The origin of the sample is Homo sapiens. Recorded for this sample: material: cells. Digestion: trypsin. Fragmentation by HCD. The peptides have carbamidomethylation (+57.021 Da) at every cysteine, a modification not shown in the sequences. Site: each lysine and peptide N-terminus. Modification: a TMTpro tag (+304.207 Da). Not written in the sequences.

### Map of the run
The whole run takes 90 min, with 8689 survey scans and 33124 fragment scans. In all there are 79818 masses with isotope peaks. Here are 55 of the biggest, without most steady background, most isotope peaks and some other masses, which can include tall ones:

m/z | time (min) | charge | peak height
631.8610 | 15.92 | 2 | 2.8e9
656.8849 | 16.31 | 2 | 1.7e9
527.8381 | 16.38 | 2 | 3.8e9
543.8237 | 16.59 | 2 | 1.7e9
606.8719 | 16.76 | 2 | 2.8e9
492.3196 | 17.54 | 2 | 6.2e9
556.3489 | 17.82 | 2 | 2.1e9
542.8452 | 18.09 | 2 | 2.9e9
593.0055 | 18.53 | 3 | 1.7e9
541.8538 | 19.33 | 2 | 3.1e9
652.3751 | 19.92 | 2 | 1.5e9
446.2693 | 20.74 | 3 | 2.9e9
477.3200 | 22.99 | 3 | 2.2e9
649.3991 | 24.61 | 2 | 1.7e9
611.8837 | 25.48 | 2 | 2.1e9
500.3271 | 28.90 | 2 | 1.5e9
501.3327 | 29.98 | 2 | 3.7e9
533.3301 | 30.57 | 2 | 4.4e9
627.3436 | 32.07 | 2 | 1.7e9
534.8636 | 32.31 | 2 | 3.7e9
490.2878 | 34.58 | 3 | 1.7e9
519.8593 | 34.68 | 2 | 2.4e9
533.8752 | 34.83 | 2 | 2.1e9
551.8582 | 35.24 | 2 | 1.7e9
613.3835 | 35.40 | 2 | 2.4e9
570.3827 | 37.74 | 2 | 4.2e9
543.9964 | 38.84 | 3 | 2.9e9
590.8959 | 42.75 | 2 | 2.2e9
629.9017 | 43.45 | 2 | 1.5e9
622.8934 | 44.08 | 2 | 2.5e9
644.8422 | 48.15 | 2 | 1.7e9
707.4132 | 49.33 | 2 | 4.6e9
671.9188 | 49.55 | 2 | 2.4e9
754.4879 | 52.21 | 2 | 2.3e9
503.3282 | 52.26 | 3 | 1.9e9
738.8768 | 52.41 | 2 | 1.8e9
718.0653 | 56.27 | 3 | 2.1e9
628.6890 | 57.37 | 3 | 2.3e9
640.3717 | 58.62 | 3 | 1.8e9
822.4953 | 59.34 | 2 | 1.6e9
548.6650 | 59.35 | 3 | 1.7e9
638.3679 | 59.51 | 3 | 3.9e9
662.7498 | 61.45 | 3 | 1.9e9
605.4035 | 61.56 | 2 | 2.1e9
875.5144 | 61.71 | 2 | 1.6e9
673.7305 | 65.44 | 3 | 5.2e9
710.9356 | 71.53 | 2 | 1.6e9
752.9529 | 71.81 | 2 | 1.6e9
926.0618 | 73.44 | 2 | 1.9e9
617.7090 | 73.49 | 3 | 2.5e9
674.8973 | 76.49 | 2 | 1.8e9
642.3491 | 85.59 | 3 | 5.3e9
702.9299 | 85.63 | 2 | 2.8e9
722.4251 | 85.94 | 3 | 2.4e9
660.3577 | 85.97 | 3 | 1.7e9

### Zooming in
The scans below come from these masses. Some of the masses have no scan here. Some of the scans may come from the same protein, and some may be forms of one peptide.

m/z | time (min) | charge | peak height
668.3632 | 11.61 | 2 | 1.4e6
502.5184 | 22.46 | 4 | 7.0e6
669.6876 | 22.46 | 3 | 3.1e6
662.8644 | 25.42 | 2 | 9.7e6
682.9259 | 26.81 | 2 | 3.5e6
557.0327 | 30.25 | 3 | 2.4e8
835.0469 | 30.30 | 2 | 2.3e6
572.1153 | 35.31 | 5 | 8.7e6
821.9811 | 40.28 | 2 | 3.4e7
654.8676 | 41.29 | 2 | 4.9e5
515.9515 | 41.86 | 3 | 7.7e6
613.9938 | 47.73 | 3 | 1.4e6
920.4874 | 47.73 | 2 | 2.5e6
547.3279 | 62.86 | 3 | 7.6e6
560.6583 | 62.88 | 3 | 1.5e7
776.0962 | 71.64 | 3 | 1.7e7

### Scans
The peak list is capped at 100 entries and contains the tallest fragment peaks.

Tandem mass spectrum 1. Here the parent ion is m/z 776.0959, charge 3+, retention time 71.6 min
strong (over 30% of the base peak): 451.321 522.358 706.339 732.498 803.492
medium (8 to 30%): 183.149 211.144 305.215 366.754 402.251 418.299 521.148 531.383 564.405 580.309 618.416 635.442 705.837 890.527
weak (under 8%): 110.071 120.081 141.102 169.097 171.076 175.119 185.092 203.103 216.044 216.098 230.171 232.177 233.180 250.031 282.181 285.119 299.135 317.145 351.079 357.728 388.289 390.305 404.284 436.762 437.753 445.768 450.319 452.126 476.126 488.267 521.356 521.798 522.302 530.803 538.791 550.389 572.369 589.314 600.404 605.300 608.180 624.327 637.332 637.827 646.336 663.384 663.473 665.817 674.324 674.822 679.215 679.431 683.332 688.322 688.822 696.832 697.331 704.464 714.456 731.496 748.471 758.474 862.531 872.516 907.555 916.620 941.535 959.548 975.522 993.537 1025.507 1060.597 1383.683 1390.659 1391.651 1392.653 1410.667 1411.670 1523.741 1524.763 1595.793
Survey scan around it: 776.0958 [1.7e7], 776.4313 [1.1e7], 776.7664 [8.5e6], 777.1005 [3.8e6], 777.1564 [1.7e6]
Assignment: none found

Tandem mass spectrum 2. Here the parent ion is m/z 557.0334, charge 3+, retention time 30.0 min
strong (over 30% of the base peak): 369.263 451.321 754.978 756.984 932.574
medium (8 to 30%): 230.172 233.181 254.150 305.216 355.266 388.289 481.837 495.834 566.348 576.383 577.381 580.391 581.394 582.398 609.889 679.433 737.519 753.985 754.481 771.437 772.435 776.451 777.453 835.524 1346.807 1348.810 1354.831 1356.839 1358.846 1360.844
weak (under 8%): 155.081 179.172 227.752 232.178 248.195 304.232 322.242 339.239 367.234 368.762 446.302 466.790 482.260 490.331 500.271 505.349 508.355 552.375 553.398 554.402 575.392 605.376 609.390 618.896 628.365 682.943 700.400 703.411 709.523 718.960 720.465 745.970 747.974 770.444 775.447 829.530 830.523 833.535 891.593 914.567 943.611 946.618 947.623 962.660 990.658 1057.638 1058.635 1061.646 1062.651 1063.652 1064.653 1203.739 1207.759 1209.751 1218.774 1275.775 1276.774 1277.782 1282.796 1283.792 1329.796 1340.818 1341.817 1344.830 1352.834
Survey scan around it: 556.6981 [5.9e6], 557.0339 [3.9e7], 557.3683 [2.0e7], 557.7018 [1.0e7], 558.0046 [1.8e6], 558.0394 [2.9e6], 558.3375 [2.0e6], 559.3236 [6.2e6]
Assignment: KPGVIDK
Reliability: 99%
From: Nuclear pore complex protein Nup93 (NUP93, Q8N1F7)
Fragment annotation: internal PGV 254.150; whole tag 305.216; internal PGVI 367.234; b1++ 369.263; b3++ 446.302; y1+ 451.321; y6++ 466.790; internal PGVID 482.260; b4++ 495.834; b5++ 552.375; y2+ 566.348; b6++ 609.889; y3+ 679.433; a1+ 709.523; b1+ 737.519; y5+ 835.524; b3+ 891.593; y6-H2O+ 914.567; y6+ 932.574; a4+ 962.660; b4+ 990.658; b6+ 1218.774

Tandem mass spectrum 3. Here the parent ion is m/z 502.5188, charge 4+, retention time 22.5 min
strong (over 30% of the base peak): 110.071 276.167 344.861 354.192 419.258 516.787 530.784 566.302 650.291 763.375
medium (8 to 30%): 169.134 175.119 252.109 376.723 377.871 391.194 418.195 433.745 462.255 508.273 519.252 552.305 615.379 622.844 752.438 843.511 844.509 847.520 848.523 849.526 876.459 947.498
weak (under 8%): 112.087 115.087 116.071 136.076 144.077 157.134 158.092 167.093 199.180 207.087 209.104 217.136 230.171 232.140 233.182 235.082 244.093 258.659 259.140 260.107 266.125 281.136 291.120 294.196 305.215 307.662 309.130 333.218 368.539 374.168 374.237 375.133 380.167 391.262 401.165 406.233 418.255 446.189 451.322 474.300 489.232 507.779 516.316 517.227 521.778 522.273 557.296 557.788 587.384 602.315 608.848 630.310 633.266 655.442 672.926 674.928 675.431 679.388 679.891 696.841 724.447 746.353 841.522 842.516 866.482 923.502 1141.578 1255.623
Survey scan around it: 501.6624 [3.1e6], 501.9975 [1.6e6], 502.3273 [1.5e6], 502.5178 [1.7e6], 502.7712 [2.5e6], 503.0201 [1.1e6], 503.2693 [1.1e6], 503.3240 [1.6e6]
Assignment: NPVHNGHALLMQDTR
Reliability: 99%
From: Bifunctional 3'-phosphoadenosine 5'-phosphosulfate synthase 2 (PAPSS2, O95340)
Fragment annotation: imm(H) 110.071; imm(R-NH3) 112.087; y1-NH3+ 158.092; y1+ 175.119; internal HA 209.104; internal QD 244.093; internal HN 252.109; y2-NH3+ 259.140; internal MQ 260.107; internal GHA 266.125; y2+ 276.167; whole tag 305.215; internal HNG 309.130; b7+++ 354.192; y3-NH3+ 374.168; internal MQD 375.133; b4++ 376.723; b8+++ 377.871; internal NGHA 380.167; y3+ 391.194; a1+ 391.262; b1+ 419.258; b5++ 433.745; internal HNGH 446.189; b6++ 462.255; y4+ 519.252; b7-H2O++ 521.778; b7-NH3++ 522.273; b7++ 530.784; b8-H2O++ 557.296; b8-NH3++ 557.788; b8++ 566.302; a3+ 587.384; b3+ 615.379; b9++ 622.844; y5-NH3+ 633.266; y5+ 650.291; b10++ 679.388; b10++ isotope 679.891; y12++ 696.841; a4+ 724.447; y6-NH3+ 746.353; b4+ 752.438; y6+ 763.375; b5+ 866.482; y7+ 876.459; b6+ 923.502; y8+ 947.498; y10+ 1141.578; y11+ 1255.623

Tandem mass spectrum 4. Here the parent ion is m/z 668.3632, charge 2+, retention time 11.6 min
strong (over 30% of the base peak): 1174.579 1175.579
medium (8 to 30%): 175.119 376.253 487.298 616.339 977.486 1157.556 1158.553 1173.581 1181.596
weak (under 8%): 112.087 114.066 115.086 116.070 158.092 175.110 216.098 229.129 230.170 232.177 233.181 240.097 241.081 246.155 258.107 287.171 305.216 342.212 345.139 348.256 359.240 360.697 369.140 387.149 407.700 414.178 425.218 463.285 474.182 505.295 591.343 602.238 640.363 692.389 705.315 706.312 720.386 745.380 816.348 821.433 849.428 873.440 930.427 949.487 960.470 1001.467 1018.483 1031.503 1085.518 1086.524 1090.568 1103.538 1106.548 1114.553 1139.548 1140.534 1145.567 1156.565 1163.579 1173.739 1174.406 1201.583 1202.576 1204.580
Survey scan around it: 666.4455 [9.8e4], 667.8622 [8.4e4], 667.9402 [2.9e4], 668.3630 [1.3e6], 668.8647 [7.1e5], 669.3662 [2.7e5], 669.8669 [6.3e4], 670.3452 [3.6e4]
Assignment: ASQEEQIAR
Reliability: 99%
From: Periplakin (PPL, O60437)
Fragment annotation: imm(R-NH3) 112.087; y1-NH3+ 158.092; y1+ 175.119; y2-NH3+ 229.129; y2+ 246.155; whole tag 305.216; y3-NH3+ 342.212; internal SQE 345.139; a1+ 348.256; y3+ 359.240; internal QEE-H2O 369.140; b1+ 376.253; internal QEE 387.149; b2+ 463.285; internal SQEE 474.182; y4+ 487.298; b3+ 591.343; y5+ 616.339; a4+ 692.389; b4+ 720.386; y6+ 745.380; a5+ 821.433; b5+ 849.428; y7+ 873.440; a6+ 949.487; y8+ 960.470; b6+ 977.486; b7+ 1090.568

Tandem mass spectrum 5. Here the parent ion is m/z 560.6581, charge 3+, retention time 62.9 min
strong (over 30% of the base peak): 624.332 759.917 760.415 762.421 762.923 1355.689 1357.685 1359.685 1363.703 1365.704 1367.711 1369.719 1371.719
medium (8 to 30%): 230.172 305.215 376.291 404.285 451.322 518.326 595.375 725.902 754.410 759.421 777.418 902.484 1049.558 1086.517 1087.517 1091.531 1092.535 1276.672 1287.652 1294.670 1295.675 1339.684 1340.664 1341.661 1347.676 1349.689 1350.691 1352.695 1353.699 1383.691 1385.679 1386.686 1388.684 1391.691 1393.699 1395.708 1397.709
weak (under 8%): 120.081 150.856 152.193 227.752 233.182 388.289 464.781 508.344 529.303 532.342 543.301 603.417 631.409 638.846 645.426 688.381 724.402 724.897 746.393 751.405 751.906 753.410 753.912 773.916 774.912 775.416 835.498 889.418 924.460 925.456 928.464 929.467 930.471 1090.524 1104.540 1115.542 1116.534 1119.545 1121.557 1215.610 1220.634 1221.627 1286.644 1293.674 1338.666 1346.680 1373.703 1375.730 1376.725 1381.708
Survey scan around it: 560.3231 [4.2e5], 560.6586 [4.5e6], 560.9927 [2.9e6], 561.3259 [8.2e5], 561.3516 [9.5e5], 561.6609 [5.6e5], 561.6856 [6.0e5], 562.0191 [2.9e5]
Assignment: VNIFGVESGK with a sodium ion in place of a proton (+21.982 Da) (unlocalised)
Reliability: 40%
From: Superkiller complex protein 8 (SKIC8, Q9GZS3), if the peptide is right
Fragment annotation: imm(F) 120.081; whole tag 305.215; a1+ 376.291; b1+ 404.285; y1+ 451.322; y2+ 508.344; b2+ 518.326; y3+ 595.375; a3+ 603.417; b3+ 631.409; y9++ 638.846; y4+ 746.393; b5+ 835.498; y6+ 902.484; y7+ 1049.558; y9+ 1276.672

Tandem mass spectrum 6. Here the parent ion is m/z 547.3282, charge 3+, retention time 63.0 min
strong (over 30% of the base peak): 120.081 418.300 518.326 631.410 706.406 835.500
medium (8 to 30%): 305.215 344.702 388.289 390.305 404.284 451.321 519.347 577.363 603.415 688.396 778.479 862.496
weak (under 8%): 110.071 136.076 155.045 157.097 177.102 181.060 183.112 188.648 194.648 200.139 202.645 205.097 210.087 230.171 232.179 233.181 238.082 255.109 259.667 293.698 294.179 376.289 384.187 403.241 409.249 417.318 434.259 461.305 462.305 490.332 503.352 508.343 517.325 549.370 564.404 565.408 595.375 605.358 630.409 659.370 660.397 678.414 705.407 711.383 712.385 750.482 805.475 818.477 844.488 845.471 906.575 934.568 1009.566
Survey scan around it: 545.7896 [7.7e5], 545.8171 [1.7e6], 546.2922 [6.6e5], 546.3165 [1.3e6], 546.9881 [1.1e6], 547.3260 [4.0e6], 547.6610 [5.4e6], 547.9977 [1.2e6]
Assignment: VNIFGVE[-18.0106]SGK
Reliability: 65%
Competing matches: VNIFGVES[-18.0106]GK, probability 25%
From: Superkiller complex protein 8 (SKIC8, Q9GZS3)
Fragment annotation (best match): imm(F) 120.081; internal GV 157.097; internal FG-CO 177.102; internal FG 205.097; whole tag 305.215; y4-H2O++ 344.702; a1+ 376.289; y5++ 403.241; b1+ 404.284; y1+ 451.321; a2+ 490.332; y2+ 508.343; b2+ 518.326; y3-H2O+ 577.363; y3+ 595.375; a3+ 603.415; b3+ 631.410; y4-H2O+ 688.396; y4+ 706.406; a4+ 750.482; b4+ 778.479; y5+ 805.475; b5-NH3+ 818.477; b5+ 835.500; y6-H2O+ 844.488; y6-NH3+ 845.471; y6+ 862.496; a6+ 906.575; b6+ 934.568; y7+ 1009.566

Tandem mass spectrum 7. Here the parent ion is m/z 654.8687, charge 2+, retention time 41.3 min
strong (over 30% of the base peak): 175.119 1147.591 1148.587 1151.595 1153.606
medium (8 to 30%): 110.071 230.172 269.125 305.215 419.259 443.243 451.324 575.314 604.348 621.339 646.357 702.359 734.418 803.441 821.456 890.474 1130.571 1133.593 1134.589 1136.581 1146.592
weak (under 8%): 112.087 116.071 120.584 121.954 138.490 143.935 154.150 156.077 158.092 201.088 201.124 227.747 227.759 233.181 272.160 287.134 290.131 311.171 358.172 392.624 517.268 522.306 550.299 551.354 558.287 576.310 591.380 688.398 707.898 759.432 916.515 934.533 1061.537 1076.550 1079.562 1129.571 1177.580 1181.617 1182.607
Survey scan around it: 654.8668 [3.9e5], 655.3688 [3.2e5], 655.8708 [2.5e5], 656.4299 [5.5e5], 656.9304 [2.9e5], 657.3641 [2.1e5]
Assignment: NMALSIAER
Reliability: 99%
From: Nuclear pore complex protein Nup93 (NUP93, Q8N1F7)
Fragment annotation: imm(R-NH3) 112.087; y1-NH3+ 158.092; y1+ 175.119; internal ALS 272.160; y2-NH3+ 287.134; whole tag 305.215; y3-NH3+ 358.172; b1+ 419.259; a2+ 522.306; b2+ 550.299; y5-NH3+ 558.287; y5+ 575.314; b3+ 621.339; p-NH3++ 646.357; y6+ 688.398; b4+ 734.418; y7+ 759.432; b5-H2O+ 803.441; b5+ 821.456; y8+ 890.474; b6-H2O+ 916.515; b6+ 934.533

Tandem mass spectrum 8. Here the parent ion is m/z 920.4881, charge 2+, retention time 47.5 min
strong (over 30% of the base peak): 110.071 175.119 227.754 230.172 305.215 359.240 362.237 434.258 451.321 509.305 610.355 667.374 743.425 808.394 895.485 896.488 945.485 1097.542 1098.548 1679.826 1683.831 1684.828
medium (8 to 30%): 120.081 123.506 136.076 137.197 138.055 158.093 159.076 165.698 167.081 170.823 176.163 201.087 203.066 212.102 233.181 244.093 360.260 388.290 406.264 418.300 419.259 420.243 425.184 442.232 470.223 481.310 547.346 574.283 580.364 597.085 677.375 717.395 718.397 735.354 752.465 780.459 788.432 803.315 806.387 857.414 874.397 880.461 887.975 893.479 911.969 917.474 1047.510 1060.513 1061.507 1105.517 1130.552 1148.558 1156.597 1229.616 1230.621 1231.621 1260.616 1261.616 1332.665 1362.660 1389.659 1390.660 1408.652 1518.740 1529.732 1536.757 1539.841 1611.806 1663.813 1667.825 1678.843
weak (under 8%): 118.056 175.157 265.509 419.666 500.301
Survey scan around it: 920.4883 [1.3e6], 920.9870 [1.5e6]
Assignment: GFTGIDSDYEK
Reliability: 99%
From: Bifunctional 3'-phosphoadenosine 5'-phosphosulfate synthase 2 (PAPSS2, O95340)
Fragment annotation: imm(F) 120.081; imm(Y) 136.076; whole tag 305.215; b1+ 362.237; y1+ 451.321; a2+ 481.310; b2+ 509.305; y2+ 580.364; b3+ 610.355; b4+ 667.374; y3+ 743.425; a5+ 752.465; b5+ 780.459; b6+ 895.485; p-NH3++ 911.969; y5+ 945.485; y6+ 1060.513; b8+ 1097.542; y8+ 1230.621; y8+ isotope 1231.621; b9+ 1260.616; b9+ isotope 1261.616; b10+ 1389.659

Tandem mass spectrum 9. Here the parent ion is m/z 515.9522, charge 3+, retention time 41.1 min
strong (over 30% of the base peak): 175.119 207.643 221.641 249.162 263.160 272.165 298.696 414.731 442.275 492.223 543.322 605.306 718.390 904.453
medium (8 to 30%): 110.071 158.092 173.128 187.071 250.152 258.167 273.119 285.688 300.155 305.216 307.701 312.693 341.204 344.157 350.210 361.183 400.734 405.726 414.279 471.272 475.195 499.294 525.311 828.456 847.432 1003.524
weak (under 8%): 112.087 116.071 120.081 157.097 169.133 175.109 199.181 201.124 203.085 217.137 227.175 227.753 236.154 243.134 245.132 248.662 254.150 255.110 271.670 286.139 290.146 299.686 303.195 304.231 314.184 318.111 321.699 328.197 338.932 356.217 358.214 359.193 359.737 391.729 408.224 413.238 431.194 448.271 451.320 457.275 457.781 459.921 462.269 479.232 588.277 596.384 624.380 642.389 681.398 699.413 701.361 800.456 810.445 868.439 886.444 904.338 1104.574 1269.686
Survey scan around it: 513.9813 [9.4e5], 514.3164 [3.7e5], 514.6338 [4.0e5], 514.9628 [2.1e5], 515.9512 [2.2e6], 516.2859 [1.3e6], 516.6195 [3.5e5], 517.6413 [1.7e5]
Assignment: HTVGELLMADR
Reliability: 99%
From: Sodium-dependent multivitamin transporter (SLC5A6, Q9Y289)
Fragment annotation: imm(H) 110.071; imm(R-NH3) 112.087; internal VG 157.097; y1-NH3+ 158.092; internal TV-CO 173.128; y1+ 175.119; internal GE 187.071; internal LL-CO 199.181; internal TV 201.124; internal MA 203.085; internal LM-CO 217.137; b1++ 221.641; internal LL 227.175; internal EL 243.134; internal LM 245.132; b2-H2O++ 263.160; b2++ 272.165; y2-NH3+ 273.119; internal VGE 286.139; y2+ 290.146; internal GEL 300.155; whole tag 305.216; b3-H2O++ 312.693; internal MAD 318.111; b3++ 321.699; b4-H2O++ 341.204; y3-NH3+ 344.157; b4++ 350.210; internal ELL 356.217; internal LLM 358.214; y3+ 361.183; b5-H2O++ 405.726; internal GELL 413.238; a1+ 414.279; b5++ 414.731; internal LMAD 431.194; b1+ 442.275; b6-H2O++ 462.269; b6++ 471.272; y4-NH3+ 475.195; y4+ 492.223; b2-H2O+ 525.311; b2+ 543.322; y5-NH3+ 588.277; y5+ 605.306; b3-H2O+ 624.380; b3+ 642.389; b4-H2O+ 681.398; b4+ 699.413; y6-NH3+ 701.361; y6+ 718.390; a5+ 800.456; b5-H2O+ 810.445; b5+ 828.456; y7+ 847.432; y8-H2O+ 886.444; y8+ 904.453; y9+ 1003.524; y10+ 1104.574

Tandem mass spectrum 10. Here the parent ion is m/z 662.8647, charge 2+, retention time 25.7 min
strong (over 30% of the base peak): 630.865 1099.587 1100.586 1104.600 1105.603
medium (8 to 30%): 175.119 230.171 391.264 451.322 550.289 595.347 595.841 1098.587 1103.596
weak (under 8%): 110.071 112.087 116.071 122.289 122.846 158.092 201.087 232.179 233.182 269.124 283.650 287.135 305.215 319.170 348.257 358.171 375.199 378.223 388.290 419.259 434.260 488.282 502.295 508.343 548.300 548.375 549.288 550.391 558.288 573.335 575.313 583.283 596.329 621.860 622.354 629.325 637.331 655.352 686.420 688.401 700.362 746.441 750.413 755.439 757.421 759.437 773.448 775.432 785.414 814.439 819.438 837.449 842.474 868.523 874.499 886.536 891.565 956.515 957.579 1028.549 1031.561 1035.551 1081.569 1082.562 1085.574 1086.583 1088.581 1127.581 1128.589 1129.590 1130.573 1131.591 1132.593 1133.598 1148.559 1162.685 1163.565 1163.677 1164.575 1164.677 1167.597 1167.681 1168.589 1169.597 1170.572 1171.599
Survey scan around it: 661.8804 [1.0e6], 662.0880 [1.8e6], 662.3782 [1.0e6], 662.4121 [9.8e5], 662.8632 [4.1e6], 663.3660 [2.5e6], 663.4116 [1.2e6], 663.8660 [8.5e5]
Compared with scan 7, the neutral mass is about 15.99 Da heavier. Recurring here: scan 7's b1+, y1+, y5+, y6+ and y7+. Moved by the same mass: that scan's b3+ to 637.331, b4+ to 750.413, b5+ to 837.449.
Assignment: NM[+15.9949]ALSIAER
Reliability: 90%
From: Nuclear pore complex protein Nup93 (NUP93, Q8N1F7)
Fragment annotation: imm(R-NH3) 112.087; y1-NH3+ 158.092; y1+ 175.119; y2-NH3+ 287.135; whole tag 305.215; y3-NH3+ 358.171; y3+ 375.199; a1+ 391.264; b1+ 419.259; y4+ 488.282; b2-CH4SO+ 502.295; y5-NH3+ 558.288; b3-CH4SO+ 573.335; y5+ 575.313; p-CH4SO++ 630.865; b3+ 637.331; b4-CH4SO+ 686.420; y6+ 688.401; b4+ 750.413; y7+ 759.437; b5-CH4SO+ 773.448; b5-H2O+ 819.438; b5+ 837.449; y8-CH4SO+ 842.474; b6-CH4SO+ 886.536; b8-H2O+ 1132.593; b8-NH3+ 1133.598

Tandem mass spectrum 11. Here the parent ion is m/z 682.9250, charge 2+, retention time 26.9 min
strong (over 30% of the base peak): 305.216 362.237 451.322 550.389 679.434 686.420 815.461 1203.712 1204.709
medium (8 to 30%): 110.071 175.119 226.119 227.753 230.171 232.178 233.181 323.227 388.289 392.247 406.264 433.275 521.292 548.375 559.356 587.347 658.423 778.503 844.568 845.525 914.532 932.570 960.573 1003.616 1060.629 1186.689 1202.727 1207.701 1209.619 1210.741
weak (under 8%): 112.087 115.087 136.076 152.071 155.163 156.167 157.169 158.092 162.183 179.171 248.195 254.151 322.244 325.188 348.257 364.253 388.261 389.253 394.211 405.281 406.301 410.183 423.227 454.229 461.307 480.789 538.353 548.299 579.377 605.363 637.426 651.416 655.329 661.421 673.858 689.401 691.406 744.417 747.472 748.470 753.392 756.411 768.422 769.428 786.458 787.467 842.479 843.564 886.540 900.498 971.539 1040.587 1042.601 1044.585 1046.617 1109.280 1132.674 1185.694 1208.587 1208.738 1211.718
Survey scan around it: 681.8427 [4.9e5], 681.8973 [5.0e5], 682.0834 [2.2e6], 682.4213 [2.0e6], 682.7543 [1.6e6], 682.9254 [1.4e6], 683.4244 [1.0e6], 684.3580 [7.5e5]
Assignment: GPQVEVK
Reliability: 85%
From: Periplakin (PPL, O60437)
Fragment annotation: whole tag 305.216; internal PQV 325.188; b1+ 362.237; y1+ 451.322; internal PQVE 454.229; y2+ 550.389; a3+ 559.356; b3+ 587.347; a4+ 658.423; y3-H2O+ 661.421; y3+ 679.434; b4+ 686.420; y4+ 778.503; a5+ 787.467; b5+ 815.461; a6+ 886.540; b6+ 914.532; y6+ 1003.616

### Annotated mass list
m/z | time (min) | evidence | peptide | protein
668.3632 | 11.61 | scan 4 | ASQEEQIAR | PPL
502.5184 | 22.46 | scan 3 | NPVHNGHALLMQDTR | PAPSS2
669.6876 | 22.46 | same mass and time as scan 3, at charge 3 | NPVHNGHALLMQDTR | PAPSS2
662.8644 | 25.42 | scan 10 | NM[+15.9949]ALSIAER | NUP93
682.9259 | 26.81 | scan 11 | GPQVEVK | PPL
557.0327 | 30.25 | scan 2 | KPGVIDK | NUP93
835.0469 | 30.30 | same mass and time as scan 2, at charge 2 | KPGVIDK | NUP93
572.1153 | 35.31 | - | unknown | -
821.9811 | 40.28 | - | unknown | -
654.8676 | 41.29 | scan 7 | NMALSIAER | NUP93
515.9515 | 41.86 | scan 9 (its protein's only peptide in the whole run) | HTVGELLMADR | SLC5A6 (rests on one peptide)
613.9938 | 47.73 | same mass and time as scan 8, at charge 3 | GFTGIDSDYEK | PAPSS2
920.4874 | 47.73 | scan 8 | GFTGIDSDYEK | PAPSS2
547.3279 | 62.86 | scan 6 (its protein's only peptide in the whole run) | VNIFGVE[-18.0106]SGK (site uncertain) | SKIC8 (rests on one peptide)
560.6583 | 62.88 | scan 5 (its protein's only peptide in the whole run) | VNIFGVESGK and a sodium ion in place of a proton (+21.982 Da), position not fixed by the fragments (only a guess) | SKIC8, if the peptide is right (rests on one peptide)
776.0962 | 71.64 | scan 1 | unknown | -

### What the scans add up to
- Scans 2, 7 and 10: 2 peptides of Nuclear pore complex protein Nup93 (NUP93, Q8N1F7). These scans cover residues 594-600 and 665-673 of its 819 residues.
- Scans 3 and 8: 2 peptides of Bifunctional 3'-phosphoadenosine 5'-phosphosulfate synthase 2 (PAPSS2, O95340). These scans cover residues 174-184 and 412-426 of its 614 residues.
- Scans 4 and 11: 2 peptides of Periplakin (PPL, O60437). These scans cover residues 1223-1229 and 1330-1338 of its 1756 residues.